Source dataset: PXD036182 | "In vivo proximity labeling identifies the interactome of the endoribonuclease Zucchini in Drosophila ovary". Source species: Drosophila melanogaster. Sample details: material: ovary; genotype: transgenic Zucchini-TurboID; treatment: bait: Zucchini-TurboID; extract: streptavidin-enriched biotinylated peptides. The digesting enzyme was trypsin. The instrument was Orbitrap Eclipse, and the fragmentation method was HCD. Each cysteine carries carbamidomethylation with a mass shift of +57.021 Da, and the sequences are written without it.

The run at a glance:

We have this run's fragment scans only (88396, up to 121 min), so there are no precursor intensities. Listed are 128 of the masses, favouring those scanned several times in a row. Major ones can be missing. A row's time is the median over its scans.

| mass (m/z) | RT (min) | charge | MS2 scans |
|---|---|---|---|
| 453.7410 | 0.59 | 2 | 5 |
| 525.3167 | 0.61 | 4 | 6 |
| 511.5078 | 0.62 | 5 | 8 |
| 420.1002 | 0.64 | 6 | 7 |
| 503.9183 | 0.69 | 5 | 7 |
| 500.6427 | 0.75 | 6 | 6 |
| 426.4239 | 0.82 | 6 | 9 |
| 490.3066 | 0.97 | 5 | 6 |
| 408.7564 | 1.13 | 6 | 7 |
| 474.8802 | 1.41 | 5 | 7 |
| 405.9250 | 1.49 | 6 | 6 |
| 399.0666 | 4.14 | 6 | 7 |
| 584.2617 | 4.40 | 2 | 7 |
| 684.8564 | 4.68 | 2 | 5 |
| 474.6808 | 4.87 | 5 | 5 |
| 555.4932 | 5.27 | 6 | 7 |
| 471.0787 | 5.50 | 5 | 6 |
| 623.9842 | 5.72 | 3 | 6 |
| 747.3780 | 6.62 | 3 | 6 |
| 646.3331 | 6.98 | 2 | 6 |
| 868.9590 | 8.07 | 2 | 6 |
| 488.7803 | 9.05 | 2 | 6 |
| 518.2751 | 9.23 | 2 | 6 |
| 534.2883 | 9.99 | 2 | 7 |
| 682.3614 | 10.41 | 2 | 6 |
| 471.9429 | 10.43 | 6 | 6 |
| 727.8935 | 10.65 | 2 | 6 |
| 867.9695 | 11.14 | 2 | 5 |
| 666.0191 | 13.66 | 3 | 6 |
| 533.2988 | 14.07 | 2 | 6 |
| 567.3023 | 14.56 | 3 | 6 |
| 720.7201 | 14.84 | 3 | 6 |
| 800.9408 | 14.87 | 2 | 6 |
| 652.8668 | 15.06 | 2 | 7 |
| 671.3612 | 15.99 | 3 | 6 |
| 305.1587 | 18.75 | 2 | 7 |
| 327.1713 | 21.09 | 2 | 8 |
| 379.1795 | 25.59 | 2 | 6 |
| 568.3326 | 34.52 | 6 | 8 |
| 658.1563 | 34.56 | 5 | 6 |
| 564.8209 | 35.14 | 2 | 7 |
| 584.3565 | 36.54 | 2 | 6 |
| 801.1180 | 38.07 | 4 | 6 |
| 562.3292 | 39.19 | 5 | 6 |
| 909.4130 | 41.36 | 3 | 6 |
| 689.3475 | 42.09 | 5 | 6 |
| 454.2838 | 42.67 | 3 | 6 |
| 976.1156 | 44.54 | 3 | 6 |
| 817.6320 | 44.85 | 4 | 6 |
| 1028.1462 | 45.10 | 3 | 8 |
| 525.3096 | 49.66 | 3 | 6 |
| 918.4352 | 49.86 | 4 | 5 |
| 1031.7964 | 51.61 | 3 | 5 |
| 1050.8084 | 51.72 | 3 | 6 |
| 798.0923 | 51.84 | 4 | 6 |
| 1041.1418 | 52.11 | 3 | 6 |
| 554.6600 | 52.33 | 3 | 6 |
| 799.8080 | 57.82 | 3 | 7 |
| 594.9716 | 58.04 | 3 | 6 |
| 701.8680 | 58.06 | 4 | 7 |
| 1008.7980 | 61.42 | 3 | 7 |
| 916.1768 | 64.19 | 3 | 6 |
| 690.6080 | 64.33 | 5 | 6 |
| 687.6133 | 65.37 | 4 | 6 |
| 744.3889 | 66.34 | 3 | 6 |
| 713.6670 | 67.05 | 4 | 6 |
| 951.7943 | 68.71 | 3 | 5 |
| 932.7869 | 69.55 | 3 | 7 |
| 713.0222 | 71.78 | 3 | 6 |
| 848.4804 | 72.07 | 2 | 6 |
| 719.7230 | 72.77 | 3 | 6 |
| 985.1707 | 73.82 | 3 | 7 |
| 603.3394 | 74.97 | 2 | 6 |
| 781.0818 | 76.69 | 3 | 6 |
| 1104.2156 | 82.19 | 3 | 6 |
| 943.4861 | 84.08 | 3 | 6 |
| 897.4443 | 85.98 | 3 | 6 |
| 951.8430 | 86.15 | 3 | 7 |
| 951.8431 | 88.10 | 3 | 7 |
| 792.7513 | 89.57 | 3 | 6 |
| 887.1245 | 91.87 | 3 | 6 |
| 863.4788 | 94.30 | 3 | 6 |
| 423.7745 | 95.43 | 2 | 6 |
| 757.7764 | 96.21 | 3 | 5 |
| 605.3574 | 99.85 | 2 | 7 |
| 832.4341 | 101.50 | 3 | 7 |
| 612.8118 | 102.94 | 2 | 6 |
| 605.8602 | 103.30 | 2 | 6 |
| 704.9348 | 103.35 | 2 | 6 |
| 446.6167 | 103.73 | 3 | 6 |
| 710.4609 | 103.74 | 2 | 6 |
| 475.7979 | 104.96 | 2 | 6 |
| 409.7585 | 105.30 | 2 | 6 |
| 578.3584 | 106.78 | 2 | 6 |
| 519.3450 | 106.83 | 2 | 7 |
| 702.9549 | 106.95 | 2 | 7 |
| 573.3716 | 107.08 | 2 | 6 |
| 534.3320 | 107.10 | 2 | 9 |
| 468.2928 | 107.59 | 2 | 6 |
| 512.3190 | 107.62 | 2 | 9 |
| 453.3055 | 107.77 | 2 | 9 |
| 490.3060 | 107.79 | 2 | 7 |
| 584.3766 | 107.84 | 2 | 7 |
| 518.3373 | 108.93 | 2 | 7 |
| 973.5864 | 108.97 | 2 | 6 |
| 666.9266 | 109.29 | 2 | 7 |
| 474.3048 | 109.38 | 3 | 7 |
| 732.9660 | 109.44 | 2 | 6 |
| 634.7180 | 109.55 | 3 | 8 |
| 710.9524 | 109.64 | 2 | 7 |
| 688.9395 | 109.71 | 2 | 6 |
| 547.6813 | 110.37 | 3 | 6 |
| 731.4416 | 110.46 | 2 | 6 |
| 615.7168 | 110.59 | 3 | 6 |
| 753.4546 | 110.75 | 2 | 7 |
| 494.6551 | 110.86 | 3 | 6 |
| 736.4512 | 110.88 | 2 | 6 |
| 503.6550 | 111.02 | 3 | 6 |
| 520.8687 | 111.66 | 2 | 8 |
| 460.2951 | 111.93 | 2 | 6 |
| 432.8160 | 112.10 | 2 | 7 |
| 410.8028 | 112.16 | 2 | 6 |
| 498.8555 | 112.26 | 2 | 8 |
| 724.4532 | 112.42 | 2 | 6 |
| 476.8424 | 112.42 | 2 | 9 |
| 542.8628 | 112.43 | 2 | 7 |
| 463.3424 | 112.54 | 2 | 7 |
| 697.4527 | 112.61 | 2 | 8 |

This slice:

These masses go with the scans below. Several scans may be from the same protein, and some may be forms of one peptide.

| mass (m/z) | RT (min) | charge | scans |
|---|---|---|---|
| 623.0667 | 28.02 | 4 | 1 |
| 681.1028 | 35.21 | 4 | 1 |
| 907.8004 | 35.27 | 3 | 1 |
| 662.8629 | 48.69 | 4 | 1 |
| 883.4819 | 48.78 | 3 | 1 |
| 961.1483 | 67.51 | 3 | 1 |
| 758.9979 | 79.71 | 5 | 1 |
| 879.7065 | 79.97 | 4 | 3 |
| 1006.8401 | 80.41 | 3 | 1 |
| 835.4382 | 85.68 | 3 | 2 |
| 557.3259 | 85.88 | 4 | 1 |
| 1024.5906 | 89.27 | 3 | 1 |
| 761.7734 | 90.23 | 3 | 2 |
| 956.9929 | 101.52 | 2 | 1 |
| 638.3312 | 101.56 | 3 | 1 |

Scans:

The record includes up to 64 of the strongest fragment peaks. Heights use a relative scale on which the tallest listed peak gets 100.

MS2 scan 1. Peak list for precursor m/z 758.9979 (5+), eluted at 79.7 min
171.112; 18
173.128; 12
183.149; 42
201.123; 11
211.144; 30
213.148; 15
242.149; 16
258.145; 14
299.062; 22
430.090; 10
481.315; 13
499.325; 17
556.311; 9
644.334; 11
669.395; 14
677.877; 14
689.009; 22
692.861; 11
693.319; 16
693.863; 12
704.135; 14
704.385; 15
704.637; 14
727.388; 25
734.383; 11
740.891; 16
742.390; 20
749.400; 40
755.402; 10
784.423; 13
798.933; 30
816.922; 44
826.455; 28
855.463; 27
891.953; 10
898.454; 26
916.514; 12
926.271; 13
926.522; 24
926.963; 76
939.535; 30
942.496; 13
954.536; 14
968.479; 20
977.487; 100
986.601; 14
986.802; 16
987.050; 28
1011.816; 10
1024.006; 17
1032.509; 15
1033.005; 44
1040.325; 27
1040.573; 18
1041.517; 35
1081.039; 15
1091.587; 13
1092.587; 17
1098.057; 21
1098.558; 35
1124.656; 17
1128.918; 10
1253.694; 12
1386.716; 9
Leading candidate: LPPTFLDASKIANEVLQTGYDYTEGKIVYNRFK
Confidence: 99%
Alternative assignments: nothing close
Protein: ATP synthase subunit gamma, mitochondrial (ATPsyngamma, O01666)
Peak annotations: 727.388 (y5+), 826.455 (y6+), 939.535 (y7+), 1124.656 (y9+), 1253.694 (y10+), 677.877 (y11++), 816.922 (y13++), 898.454 (y14++), 926.963 (y15++), 977.487 (y16++), 1041.517 (y17++), 1098.057 (y18++), 211.144 (b2+), 556.311 (b5+), 669.395 (b6+), 784.423 (b7+), 855.463 (b8+), 942.496 (b9+), 749.400 (b14++), 798.933 (b15++), 968.479 (y16-H2O++), 1032.509 (y17-H2O++), 1033.005 (y17-NH3++), 740.891 (b14-NH3++), 183.149 (a2+), 755.402 (precursor-H2O^5), 242.149 (internal LQ), 1098.558 (y18++ isotope)

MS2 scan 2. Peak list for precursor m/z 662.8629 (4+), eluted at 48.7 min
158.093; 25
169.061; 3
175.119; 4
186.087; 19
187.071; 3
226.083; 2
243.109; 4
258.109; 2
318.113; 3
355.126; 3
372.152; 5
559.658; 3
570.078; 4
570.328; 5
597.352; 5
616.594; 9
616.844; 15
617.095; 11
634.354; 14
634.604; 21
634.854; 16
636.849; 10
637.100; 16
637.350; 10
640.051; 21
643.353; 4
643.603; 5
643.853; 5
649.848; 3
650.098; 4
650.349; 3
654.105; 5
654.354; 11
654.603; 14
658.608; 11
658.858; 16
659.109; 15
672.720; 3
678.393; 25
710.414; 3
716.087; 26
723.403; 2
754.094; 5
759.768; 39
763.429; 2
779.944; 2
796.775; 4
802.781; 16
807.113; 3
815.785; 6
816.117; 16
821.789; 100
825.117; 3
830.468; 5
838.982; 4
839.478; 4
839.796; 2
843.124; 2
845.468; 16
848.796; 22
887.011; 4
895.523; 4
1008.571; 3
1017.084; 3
Leading candidate: NAGEMIDKLTLTFNRTRQAVITR
Confidence: 90%
Alternative assignments: nothing close
Protein: ATP synthase subunit gamma, mitochondrial (ATPsyngamma, O01666)
Peak annotations: 175.119 (y1+), 838.982 (y14++), 559.658 (y14+++), 895.523 (y15++), 597.352 (y15+++), 640.051 (y16+++), 1017.084 (y17++), 678.393 (y17+++), 716.087 (y18+++), 759.768 (y19+++), 802.781 (y20+++), 821.789 (y21+++), 616.594 (y21++++), 845.468 (y22+++), 634.354 (y22++++), 186.087 (b2+), 243.109 (b3+), 372.152 (b4+), 723.403 (y12-NH3++), 779.944 (y13-NH3++), 830.468 (y14-NH3++), 887.011 (y15-NH3++), 1008.571 (y17-NH3++), 169.061 (b2-NH3+), 226.083 (b3-NH3+), 355.126 (b4-NH3+), 158.093 (a2+), 658.608 (precursor-NH3++++), 187.071 (internal GE), 258.109 (internal AGE), 318.113 (internal GEM), 616.844 (y21++++ isotope), 617.095 (y21++++ 2nd isotope), 634.604 (y22++++ isotope), 634.854 (y22++++ 2nd isotope), 658.858 (precursor-NH3++++ isotope), 659.109 (precursor-NH3++++ 2nd isotope), 839.478 (y14++ isotope)

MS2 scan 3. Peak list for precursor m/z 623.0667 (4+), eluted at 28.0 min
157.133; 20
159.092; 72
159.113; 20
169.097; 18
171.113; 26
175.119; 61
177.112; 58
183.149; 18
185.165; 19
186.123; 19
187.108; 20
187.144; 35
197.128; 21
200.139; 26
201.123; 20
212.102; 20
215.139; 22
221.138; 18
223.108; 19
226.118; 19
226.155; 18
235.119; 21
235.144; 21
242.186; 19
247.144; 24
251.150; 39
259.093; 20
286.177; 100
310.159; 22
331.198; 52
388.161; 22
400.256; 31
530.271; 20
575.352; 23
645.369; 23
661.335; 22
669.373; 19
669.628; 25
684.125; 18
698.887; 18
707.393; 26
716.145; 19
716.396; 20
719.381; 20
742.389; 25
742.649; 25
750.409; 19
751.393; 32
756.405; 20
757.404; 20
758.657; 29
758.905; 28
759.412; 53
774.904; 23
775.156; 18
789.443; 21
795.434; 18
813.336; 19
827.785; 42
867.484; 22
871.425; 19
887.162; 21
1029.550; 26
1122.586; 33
Leading candidate: EELKPGSHINFSYEVNWKPSK
Confidence: 60%
Alternative assignments: nothing close
Protein: Transmembrane 9 superfamily member (TM9SF3, Q9VRN1), if the peptide is right
Peak annotations: 331.198 (y3+), 645.369 (y5+), 759.412 (y6+), 530.271 (y18++++), 259.093 (b2+), 742.389 (y6-NH3+), 661.335 (b12-H2O++), 159.092 (imm(W))

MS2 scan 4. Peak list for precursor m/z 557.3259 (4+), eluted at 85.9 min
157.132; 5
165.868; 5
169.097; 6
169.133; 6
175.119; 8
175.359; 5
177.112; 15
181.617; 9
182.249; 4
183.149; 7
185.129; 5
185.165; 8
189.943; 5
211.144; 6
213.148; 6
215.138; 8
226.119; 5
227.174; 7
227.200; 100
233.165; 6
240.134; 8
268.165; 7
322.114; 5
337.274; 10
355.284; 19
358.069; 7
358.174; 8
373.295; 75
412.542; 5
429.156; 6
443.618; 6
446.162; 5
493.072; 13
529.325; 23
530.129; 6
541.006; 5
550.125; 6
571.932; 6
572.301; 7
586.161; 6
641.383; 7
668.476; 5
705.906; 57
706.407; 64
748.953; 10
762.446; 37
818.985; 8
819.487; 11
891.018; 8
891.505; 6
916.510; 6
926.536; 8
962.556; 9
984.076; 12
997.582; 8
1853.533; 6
Leading candidate: TRQAVITRELIEIISGAAALT
Confidence: 90%
Alternative assignments: nothing close
Protein: ATP synthase subunit gamma, mitochondrial (ATPsyngamma, O01666)
Peak annotations: 926.536 (b8+), 641.383 (b11++), 705.906 (b12++), 762.446 (b13++), 818.985 (b14++), 891.018 (b16++), 997.582 (b19++), 215.138 (y2-H2O+), 572.301 (y7-H2O+), 706.407 (b12++ isotope), 819.487 (b14++ isotope)

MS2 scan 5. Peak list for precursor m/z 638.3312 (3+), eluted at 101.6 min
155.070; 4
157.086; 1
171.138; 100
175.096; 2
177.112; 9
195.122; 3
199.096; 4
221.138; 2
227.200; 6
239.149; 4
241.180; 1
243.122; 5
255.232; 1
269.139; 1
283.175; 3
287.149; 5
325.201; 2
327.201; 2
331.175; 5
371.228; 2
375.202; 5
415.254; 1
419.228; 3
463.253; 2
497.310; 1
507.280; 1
Leading candidate: SYLEFSLASLIFYTMK
Confidence: 60%
Alternative assignments: nothing close
Protein: ATP synthase subunit gamma, mitochondrial (ATPsyngamma, O01666), if the peptide is right
Peak annotations: nothing assigned

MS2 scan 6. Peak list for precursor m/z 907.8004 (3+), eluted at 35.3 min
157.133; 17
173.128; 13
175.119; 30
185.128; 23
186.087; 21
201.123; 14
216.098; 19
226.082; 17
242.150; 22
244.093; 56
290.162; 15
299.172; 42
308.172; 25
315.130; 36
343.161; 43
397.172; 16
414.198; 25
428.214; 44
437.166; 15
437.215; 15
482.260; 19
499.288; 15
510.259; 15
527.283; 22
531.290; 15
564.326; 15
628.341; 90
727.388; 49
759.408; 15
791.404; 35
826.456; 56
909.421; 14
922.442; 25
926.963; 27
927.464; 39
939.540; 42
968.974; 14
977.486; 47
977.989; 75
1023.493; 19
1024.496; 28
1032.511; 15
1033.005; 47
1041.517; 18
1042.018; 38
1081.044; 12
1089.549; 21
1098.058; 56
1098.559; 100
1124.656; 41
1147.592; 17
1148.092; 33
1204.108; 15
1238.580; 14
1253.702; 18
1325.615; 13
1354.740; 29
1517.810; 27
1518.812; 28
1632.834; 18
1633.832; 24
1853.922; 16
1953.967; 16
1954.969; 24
Compared with scan 1, the neutral mass is about 1069.57 Da lighter. The peaks in common include scan 1's y6+, y7+, y9+, y10+, y15++, y16++, y17++ and y18++.
Leading candidate: IANEVLQTGYDYTEGKIVYNRFK
Confidence: 99%
Alternative assignments: nothing close
Protein: ATP synthase subunit gamma, mitochondrial (ATPsyngamma, O01666)
Peak annotations: 564.326 (y4+), 727.388 (y5+), 826.456 (y6+), 939.540 (y7+), 1124.656 (y9+), 1253.702 (y10+), 1354.740 (y11+), 1517.810 (y12+), 759.408 (y12++), 1632.834 (y13+), 926.963 (y15++), 1953.967 (y16+), 977.486 (y16++), 1041.517 (y17++), 1098.058 (y18++), 1147.592 (y19++), 185.128 (b2+), 299.172 (b3+), 428.214 (b4+), 527.283 (b5+), 1089.549 (b10+), 968.974 (y16-NH3++), 1032.511 (y17-H2O++), 1033.005 (y17-NH3++), 510.259 (b5-NH3+), 157.133 (a2+), 499.288 (a5+), 186.087 (internal AN), 216.098 (internal NE-CO), 226.082 (internal NE-H2O), 242.150 (internal LQ), 244.093 (internal NE), 315.130 (internal ANE), 343.161 (internal NEV), 414.198 (internal ANEV), 437.166 (internal TGYD), 927.464 (y15++ isotope), 977.989 (y16++ isotope), 1042.018 (y17++ isotope), 1098.559 (y18++ isotope), 1148.092 (y19++ isotope), 1518.812 (y12+ isotope), 1633.832 (y13+ isotope), 1954.969 (y16+ isotope)

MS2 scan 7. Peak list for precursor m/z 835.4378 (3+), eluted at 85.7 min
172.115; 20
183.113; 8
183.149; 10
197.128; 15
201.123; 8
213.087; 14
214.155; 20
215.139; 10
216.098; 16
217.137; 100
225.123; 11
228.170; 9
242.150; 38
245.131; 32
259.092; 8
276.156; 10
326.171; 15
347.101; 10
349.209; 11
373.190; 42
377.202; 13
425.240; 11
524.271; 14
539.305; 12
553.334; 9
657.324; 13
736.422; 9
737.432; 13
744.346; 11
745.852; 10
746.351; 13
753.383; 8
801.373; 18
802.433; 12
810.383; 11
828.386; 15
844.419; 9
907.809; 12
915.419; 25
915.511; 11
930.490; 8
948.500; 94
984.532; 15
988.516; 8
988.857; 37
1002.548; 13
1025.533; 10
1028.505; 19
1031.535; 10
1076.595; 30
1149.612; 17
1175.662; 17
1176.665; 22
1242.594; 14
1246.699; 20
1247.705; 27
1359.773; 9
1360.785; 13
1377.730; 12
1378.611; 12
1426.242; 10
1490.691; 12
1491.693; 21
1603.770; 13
Leading candidate: KGESVTSLLSFIDVLSGNPSYYK
Confidence: 90%
Alternative assignments: nothing close
Protein: Neuropathy target esterase sws (sws, Q9U969)
Peak annotations: 657.324 (y5+), 828.386 (y7+), 915.419 (y8+), 1028.505 (y9+), 1242.594 (y11+), 802.433 (b8+), 915.511 (b9+), 1002.548 (b10+), 1149.612 (b11+), 1377.730 (b13+), 810.383 (y7-H2O+), 984.532 (b10-H2O+)
Looks chimeric with: MLQIEEEFVQRICADIIAVKPDLVFTEK (4+), giving 245.131 (b2+), 276.156 (y2+), 373.190 (b3+), 377.202 (y3+), 524.271 (y4+), 736.422 (y6+), 948.500 (y8+), 1076.595 (y9+), 1175.662 (y10+), 1246.699 (y11+)

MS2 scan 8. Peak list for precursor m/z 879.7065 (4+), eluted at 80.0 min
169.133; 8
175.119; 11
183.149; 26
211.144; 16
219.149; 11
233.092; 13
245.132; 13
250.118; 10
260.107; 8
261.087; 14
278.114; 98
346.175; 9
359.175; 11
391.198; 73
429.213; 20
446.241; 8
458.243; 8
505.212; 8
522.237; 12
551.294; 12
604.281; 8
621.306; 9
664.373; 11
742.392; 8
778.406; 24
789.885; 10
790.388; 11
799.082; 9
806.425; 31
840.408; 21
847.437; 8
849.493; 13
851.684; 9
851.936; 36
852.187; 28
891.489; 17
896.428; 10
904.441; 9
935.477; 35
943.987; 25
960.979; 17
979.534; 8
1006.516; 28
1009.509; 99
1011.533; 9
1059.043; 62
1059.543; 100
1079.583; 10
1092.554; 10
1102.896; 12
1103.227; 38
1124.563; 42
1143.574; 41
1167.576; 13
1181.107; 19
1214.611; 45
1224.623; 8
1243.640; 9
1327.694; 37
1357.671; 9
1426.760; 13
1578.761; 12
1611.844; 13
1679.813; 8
Compared with scan 1, this peptide measures about 275.16 Da lighter. Recurring here: that scan's b2+. Moved by the same mass: scan 1's y6+ to 551.294 (y4+ here), y7+ to 664.373 (y5+ here), y9+ to 849.493 (y7+ here).
Leading candidate: LPPTFLDASKIANEVLQTGYDYTEGKIVYNR
Confidence: 60%
Alternative assignments: nothing close
Protein: ATP synthase subunit gamma, mitochondrial (ATPsyngamma, O01666), if the peptide is right
Peak annotations: 175.119 (y1+), 551.294 (y4+), 664.373 (y5+), 849.493 (y7+), 1079.583 (y9+), 1357.671 (y11+), 211.144 (b2+), 1214.611 (y21-H2O++), 183.149 (a2+)
Looks chimeric with: YNLMVMQFGQVLAHDISQTSSIR (3+), giving 278.114 (b2+), 391.198 (b3+), 522.237 (b4+), 621.306 (b5+), 778.406 (y7+), 891.489 (y8+), 1006.516 (y9+), 1143.574 (y10+), 1327.694 (y12+), 1426.760 (y13+), 1611.844 (y15+)

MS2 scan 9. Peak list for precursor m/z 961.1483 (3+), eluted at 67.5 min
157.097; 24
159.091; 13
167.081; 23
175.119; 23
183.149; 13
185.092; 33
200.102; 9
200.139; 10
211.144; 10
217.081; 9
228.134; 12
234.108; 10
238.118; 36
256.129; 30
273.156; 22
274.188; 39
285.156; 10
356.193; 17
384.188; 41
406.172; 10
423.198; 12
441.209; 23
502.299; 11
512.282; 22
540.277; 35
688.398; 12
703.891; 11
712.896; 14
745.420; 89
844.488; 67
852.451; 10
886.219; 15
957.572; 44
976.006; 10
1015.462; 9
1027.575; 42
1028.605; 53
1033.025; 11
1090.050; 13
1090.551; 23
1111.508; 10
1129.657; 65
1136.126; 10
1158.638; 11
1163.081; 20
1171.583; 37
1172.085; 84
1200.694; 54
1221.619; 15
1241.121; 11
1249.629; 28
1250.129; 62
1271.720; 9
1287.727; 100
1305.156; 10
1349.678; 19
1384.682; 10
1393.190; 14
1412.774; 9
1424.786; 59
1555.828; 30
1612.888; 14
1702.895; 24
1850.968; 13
Leading candidate: PSAQGVYNNTFFMHSATALVGSVVEVR
Confidence: 99%
Alternative assignments: nothing close
Protein: Ataxin-2 homolog (Atx2, Q8SWR8)
Peak annotations: 175.119 (y1+), 274.188 (y2+), 502.299 (y4+), 688.398 (y6+), 745.420 (y7+), 844.488 (y8+), 957.572 (y9+), 1028.605 (y10+), 1129.657 (y11+), 1200.694 (y12+), 1287.727 (y13+), 1424.786 (y14+), 712.896 (y14++), 1555.828 (y15+), 1702.895 (y16+), 976.006 (y18++), 1033.025 (y19++), 1090.050 (y20++), 1171.583 (y21++), 1249.629 (y23++), 185.092 (b2+), 256.129 (b3+), 384.188 (b4+), 441.209 (b5+), 540.277 (b6+), 703.891 (y14-H2O++), 1241.121 (y23-NH3++), 167.081 (b2-H2O+), 238.118 (b3-H2O+), 423.198 (b5-H2O+), 157.097 (a2+), 228.134 (a3+), 356.193 (a4+), 512.282 (a6+), 200.102 (internal AQ), 285.156 (internal QGV), 1090.551 (y20++ isotope), 1172.085 (y21++ isotope), 1250.129 (y23++ isotope)

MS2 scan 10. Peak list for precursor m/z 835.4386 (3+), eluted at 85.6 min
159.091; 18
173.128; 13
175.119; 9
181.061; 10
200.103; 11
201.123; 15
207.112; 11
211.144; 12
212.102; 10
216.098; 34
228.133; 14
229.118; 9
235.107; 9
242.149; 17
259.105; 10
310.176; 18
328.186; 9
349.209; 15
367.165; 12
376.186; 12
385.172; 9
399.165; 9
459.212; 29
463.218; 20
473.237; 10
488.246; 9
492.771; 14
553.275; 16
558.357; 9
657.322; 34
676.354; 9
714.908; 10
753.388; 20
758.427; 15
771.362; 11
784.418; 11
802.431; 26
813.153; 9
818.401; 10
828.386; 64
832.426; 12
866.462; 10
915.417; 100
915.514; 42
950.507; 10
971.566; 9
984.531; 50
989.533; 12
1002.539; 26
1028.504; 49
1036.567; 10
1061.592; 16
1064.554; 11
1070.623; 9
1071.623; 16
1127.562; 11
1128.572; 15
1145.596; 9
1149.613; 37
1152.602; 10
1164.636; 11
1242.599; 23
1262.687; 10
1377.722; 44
The same precursor as scan 7 and at about the same time. Shared peaks include that scan's b10+, b11+, b13+, y5+, y7+, y8+, y9+ and y11+.
Leading candidate: KGESVTSLLSFIDVLSGNPSYYK
Confidence: 99%
Alternative assignments: nothing close
Protein: Neuropathy target esterase sws (sws, Q9U969)
Peak annotations: 310.176 (y2+), 473.237 (y3+), 657.322 (y5+), 771.362 (y6+), 828.386 (y7+), 915.417 (y8+), 1028.504 (y9+), 1127.562 (y10+), 1242.599 (y11+), 802.431 (b8+), 915.514 (b9+), 1002.539 (b10+), 1149.613 (b11+), 1262.687 (b12+), 1377.722 (b13+), 385.172 (b4-NH3+), 784.418 (b8-H2O+), 984.531 (b10-H2O+), 492.771 (b10-H2O++), 173.128 (internal VT-CO), 201.123 (internal VT), 207.112 (internal SF-CO), 212.102 (internal NP), 229.118 (internal ID), 235.107 (internal SF), 259.105 (internal SGN), 328.186 (internal IDV), 376.186 (internal FID), 463.218 (internal SFID), 1128.572 (y10+ isotope)

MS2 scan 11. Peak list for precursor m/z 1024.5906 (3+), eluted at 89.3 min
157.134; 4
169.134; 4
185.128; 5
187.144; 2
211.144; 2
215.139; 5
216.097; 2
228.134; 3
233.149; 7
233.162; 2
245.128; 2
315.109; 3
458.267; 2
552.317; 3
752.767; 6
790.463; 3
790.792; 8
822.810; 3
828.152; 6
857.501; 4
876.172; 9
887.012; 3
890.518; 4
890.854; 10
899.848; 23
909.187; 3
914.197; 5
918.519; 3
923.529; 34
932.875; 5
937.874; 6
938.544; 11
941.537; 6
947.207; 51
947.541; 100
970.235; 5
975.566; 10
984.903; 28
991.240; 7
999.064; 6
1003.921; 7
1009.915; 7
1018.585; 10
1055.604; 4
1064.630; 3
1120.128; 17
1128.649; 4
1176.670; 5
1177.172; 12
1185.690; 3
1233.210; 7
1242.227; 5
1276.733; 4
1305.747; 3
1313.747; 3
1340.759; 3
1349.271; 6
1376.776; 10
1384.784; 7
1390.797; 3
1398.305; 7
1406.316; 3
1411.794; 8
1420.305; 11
Relative to scan 4, this peptide measures about 845.48 Da heavier. Shifted by that mass, divided by the ion's charge: that scan's b12++ to 1128.649 (b19++ here), b16++ to 1313.747 (b23++ here), b19++ to 1420.305 (b26++ here).
Leading candidate: LTLTFNRTRQAVITRELIEIISGAAALT
Confidence: 90%
Alternative assignments: nothing close
Protein: ATP synthase subunit gamma, mitochondrial (ATPsyngamma, O01666)
Peak annotations: 233.149 (y2+), 215.139 (b2+), 947.541 (b8+), 552.317 (b9++), 1128.649 (b19++), 1313.747 (b23++), 1349.271 (b24++), 1384.784 (b25++), 1420.305 (b26++), 999.064 (b17-NH3++), 1055.604 (b18-NH3++), 1120.128 (b19-NH3++), 1176.670 (b20-NH3++), 1233.210 (b21-NH3++), 1276.733 (b22-NH3++), 1340.759 (b24-NH3++), 1411.794 (b26-NH3++), 187.144 (a2+), 1018.585 (precursor-H2O+++), 216.097 (internal SGA), 1177.172 (b20-NH3++ isotope)

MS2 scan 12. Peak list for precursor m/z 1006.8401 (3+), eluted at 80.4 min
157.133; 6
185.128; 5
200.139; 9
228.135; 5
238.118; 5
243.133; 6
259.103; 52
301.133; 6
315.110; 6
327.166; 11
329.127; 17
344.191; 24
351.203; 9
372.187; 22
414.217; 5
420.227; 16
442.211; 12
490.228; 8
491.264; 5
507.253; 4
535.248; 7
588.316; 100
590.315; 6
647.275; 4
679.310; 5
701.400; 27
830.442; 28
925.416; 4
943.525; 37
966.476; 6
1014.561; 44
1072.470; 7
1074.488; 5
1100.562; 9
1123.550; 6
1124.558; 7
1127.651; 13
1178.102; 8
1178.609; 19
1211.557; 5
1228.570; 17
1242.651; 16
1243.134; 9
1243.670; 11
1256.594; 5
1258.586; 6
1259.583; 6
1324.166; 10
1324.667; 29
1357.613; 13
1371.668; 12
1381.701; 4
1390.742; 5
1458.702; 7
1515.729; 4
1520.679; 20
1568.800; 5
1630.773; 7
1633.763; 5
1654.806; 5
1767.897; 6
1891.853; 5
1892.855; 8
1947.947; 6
Leading candidate: SGNIYEGVFRTFSGNFDIALELPACIK
Confidence: 99%
Alternative assignments: nothing close
Protein: Ataxin-2 homolog (Atx2, Q8SWR8)
Peak annotations: 420.227 (y3+), 491.264 (y4+), 588.316 (y5+), 701.400 (y6+), 351.203 (y6++), 830.442 (y7+), 943.525 (y8+), 1014.561 (y9+), 1127.651 (y10+), 1178.102 (y21++), 1324.166 (y23++), 259.103 (b3+), 372.187 (b4+), 535.248 (b5+), 1123.550 (b10+), 1371.668 (b12+), 1458.702 (b13+), 1515.729 (b14+), 1891.853 (b17+), 647.275 (b6-NH3+), 344.191 (a4+), 507.253 (a5+), 157.133 (internal IA-CO), 185.128 (internal IA), 200.139 (internal NI-CO), 228.135 (internal NI), 243.133 (internal LE), 329.127 (internal PAC), 442.211 (internal LPAC), 490.228 (internal NFDI), 1124.558 (b10+ isotope), 1178.609 (y21++ isotope), 1324.667 (y23++ isotope), 1892.855 (b17+ isotope)

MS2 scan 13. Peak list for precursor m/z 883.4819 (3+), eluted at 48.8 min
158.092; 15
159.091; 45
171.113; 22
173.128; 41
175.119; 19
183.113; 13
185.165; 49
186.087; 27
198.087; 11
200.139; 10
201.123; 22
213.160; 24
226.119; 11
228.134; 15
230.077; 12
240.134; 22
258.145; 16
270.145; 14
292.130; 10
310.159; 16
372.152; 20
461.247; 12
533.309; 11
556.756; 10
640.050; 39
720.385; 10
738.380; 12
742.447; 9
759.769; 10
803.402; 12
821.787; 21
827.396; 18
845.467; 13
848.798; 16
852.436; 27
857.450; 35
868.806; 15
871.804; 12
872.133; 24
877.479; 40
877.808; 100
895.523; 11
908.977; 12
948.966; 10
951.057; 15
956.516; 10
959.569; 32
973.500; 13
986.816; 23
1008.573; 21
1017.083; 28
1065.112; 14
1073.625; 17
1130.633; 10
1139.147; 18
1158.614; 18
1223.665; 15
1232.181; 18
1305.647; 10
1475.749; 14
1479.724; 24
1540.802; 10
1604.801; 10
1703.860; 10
Same neutral mass as scan 2, in a different charge state and at about the same time. Shared peaks include scan 2's b2+, b4+, y1+, y15++, y17++, y21+++ and y22+++.
Leading candidate: NAGEMIDKLTLTFNRTRQAVITR
Confidence: 90%
Alternative assignments: nothing close
Protein: ATP synthase subunit gamma, mitochondrial (ATPsyngamma, O01666)
Peak annotations: 175.119 (y1+), 895.523 (y15++), 959.569 (y16++), 1017.083 (y17++), 1073.625 (y18++), 1139.147 (y19++), 1232.181 (y21++), 821.787 (y21+++), 845.467 (y22+++), 186.087 (b2+), 372.152 (b4+), 951.057 (y16-NH3++), 1008.573 (y17-NH3++), 1065.112 (y18-NH3++), 1130.633 (y19-NH3++), 1223.665 (y21-NH3++), 158.092 (a2+), 877.479 (precursor-H2O+++), 877.808 (precursor-NH3+++)

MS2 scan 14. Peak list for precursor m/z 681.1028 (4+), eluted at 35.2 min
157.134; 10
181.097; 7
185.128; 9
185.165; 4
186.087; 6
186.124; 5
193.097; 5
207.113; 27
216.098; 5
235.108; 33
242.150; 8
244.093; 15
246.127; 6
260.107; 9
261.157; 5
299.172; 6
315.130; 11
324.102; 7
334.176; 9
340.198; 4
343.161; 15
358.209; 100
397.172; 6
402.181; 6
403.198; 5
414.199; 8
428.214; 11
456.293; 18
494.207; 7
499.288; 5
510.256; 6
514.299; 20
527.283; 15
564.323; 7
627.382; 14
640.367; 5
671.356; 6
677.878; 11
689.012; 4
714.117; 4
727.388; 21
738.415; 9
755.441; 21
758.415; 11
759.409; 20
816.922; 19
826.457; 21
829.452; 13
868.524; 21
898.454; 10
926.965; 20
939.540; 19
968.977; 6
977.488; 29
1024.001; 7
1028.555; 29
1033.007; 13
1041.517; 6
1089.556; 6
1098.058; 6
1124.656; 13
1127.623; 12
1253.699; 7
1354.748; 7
The same neutral mass as scan 6, in a different charge state and at about the same time. The peaks in common include scan 6's y9+, y10+, y11+, y12++, y15++, y16++, y17++ and y18++.
Leading candidate: IANEVLQTGYDYTEGKIVYNRFK
Confidence: 99%
Alternative assignments: nothing close
Protein: ATP synthase subunit gamma, mitochondrial (ATPsyngamma, O01666)
Peak annotations: 564.323 (y4+), 727.388 (y5+), 826.457 (y6+), 939.540 (y7+), 1124.656 (y9+), 1253.699 (y10+), 1354.748 (y11+), 677.878 (y11++), 759.409 (y12++), 816.922 (y13++), 898.454 (y14++), 926.965 (y15++), 977.488 (y16++), 1041.517 (y17++), 1098.058 (y18++), 185.128 (b2+), 299.172 (b3+), 428.214 (b4+), 527.283 (b5+), 640.367 (b6+), 1089.556 (b10+), 968.977 (y16-NH3++), 1033.007 (y17-NH3++), 510.256 (b5-NH3+), 157.134 (a2+), 499.288 (a5+), 315.130 (internal ANE), 343.161 (internal NEV), 414.199 (internal ANEV)
Looks chimeric with: AYVCIQLGVPGGK (2+), giving 235.108 (b2+), 261.157 (y3+), 334.176 (b3+), 358.209 (y4+), 494.207 (b4+), 514.299 (y6+), 627.382 (y7+), 755.441 (y8+), 868.524 (y9+), 1028.555 (y10+), 1127.623 (y11+)

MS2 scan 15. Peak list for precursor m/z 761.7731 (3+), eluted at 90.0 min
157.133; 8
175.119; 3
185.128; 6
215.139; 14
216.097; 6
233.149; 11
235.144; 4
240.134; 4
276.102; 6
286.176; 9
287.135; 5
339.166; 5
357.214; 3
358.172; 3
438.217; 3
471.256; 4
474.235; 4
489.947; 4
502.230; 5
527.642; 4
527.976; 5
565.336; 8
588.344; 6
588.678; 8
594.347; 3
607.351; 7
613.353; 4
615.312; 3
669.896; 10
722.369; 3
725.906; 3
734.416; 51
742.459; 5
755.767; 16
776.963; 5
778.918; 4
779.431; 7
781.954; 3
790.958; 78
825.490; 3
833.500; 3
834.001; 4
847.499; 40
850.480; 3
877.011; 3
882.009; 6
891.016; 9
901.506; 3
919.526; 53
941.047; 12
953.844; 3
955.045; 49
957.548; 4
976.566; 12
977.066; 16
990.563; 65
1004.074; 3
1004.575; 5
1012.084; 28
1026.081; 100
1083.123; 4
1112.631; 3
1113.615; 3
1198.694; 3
Leading candidate: unassigned

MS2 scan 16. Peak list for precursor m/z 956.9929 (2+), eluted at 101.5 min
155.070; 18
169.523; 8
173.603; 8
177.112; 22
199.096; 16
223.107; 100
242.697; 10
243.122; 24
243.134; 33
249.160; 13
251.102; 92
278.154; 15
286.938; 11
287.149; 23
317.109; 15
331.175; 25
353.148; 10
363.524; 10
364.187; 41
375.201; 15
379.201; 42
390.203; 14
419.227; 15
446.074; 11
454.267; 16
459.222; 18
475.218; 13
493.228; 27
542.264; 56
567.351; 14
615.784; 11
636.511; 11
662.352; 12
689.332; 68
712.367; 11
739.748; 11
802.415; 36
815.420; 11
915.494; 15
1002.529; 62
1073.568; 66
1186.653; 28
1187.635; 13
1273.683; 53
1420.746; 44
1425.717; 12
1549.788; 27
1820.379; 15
Leading candidate: SYLEFSLASLIFYTMK
Confidence: 99%
Alternative assignments: nothing close
Protein: ATP synthase subunit gamma, mitochondrial (ATPsyngamma, O01666)
Peak annotations: 278.154 (y2+), 379.201 (y3+), 542.264 (y4+), 689.332 (y5+), 802.415 (y6+), 915.494 (y7+), 1002.529 (y8+), 1073.568 (y9+), 1186.653 (y10+), 1273.683 (y11+), 1420.746 (y12+), 1549.788 (y13+), 251.102 (b2+), 364.187 (b3+), 493.228 (b4+), 475.218 (b4-H2O+), 223.107 (a2+), 243.134 (internal LE), 390.203 (internal LEF), 419.227 (internal FSLA)

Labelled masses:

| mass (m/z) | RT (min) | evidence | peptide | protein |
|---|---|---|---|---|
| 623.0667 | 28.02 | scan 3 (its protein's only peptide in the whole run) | EELKPGSHINFSYEVNWKPSK (uncertain) | TM9SF3, if the peptide is right (rests on one peptide) |
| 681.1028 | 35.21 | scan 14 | IANEVLQTGYDYTEGKIVYNRFK | ATPsyngamma |
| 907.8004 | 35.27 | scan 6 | IANEVLQTGYDYTEGKIVYNRFK | ATPsyngamma |
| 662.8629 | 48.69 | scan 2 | NAGEMIDKLTLTFNRTRQAVITR | ATPsyngamma |
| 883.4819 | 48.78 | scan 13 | NAGEMIDKLTLTFNRTRQAVITR | ATPsyngamma |
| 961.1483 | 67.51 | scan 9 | PSAQGVYNNTFFMHSATALVGSVVEVR | Atx2 |
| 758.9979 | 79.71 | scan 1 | LPPTFLDASKIANEVLQTGYDYTEGKIVYNRFK | ATPsyngamma |
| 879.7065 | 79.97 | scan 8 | LPPTFLDASKIANEVLQTGYDYTEGKIVYNR (uncertain) | ATPsyngamma, if the peptide is right |
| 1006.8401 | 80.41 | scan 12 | SGNIYEGVFRTFSGNFDIALELPACIK | Atx2 |
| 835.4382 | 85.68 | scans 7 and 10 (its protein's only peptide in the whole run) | KGESVTSLLSFIDVLSGNPSYYK | sws (rests on one peptide) |
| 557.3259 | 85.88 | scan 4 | TRQAVITRELIEIISGAAALT | ATPsyngamma |
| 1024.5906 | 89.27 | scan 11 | LTLTFNRTRQAVITRELIEIISGAAALT | ATPsyngamma |
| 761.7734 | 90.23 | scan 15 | unknown | - |
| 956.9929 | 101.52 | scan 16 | SYLEFSLASLIFYTMK | ATPsyngamma |
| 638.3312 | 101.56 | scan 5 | SYLEFSLASLIFYTMK (uncertain) | ATPsyngamma, if the peptide is right |

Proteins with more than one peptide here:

- Scans 1, 2, 4, 6, 11, 13, 14 and 16: 6 peptides of ATP synthase subunit gamma, mitochondrial (ATPsyngamma, O01666). These scans cover residues 158-190, 227-242 and 262-297 of its 297 residues. Scans 5 and 8 may belong here too.
- Scans 9 and 12: 2 peptides of Ataxin-2 homolog (Atx2, Q8SWR8). These scans cover residues 50-76 and 79-105 of its 1084 residues.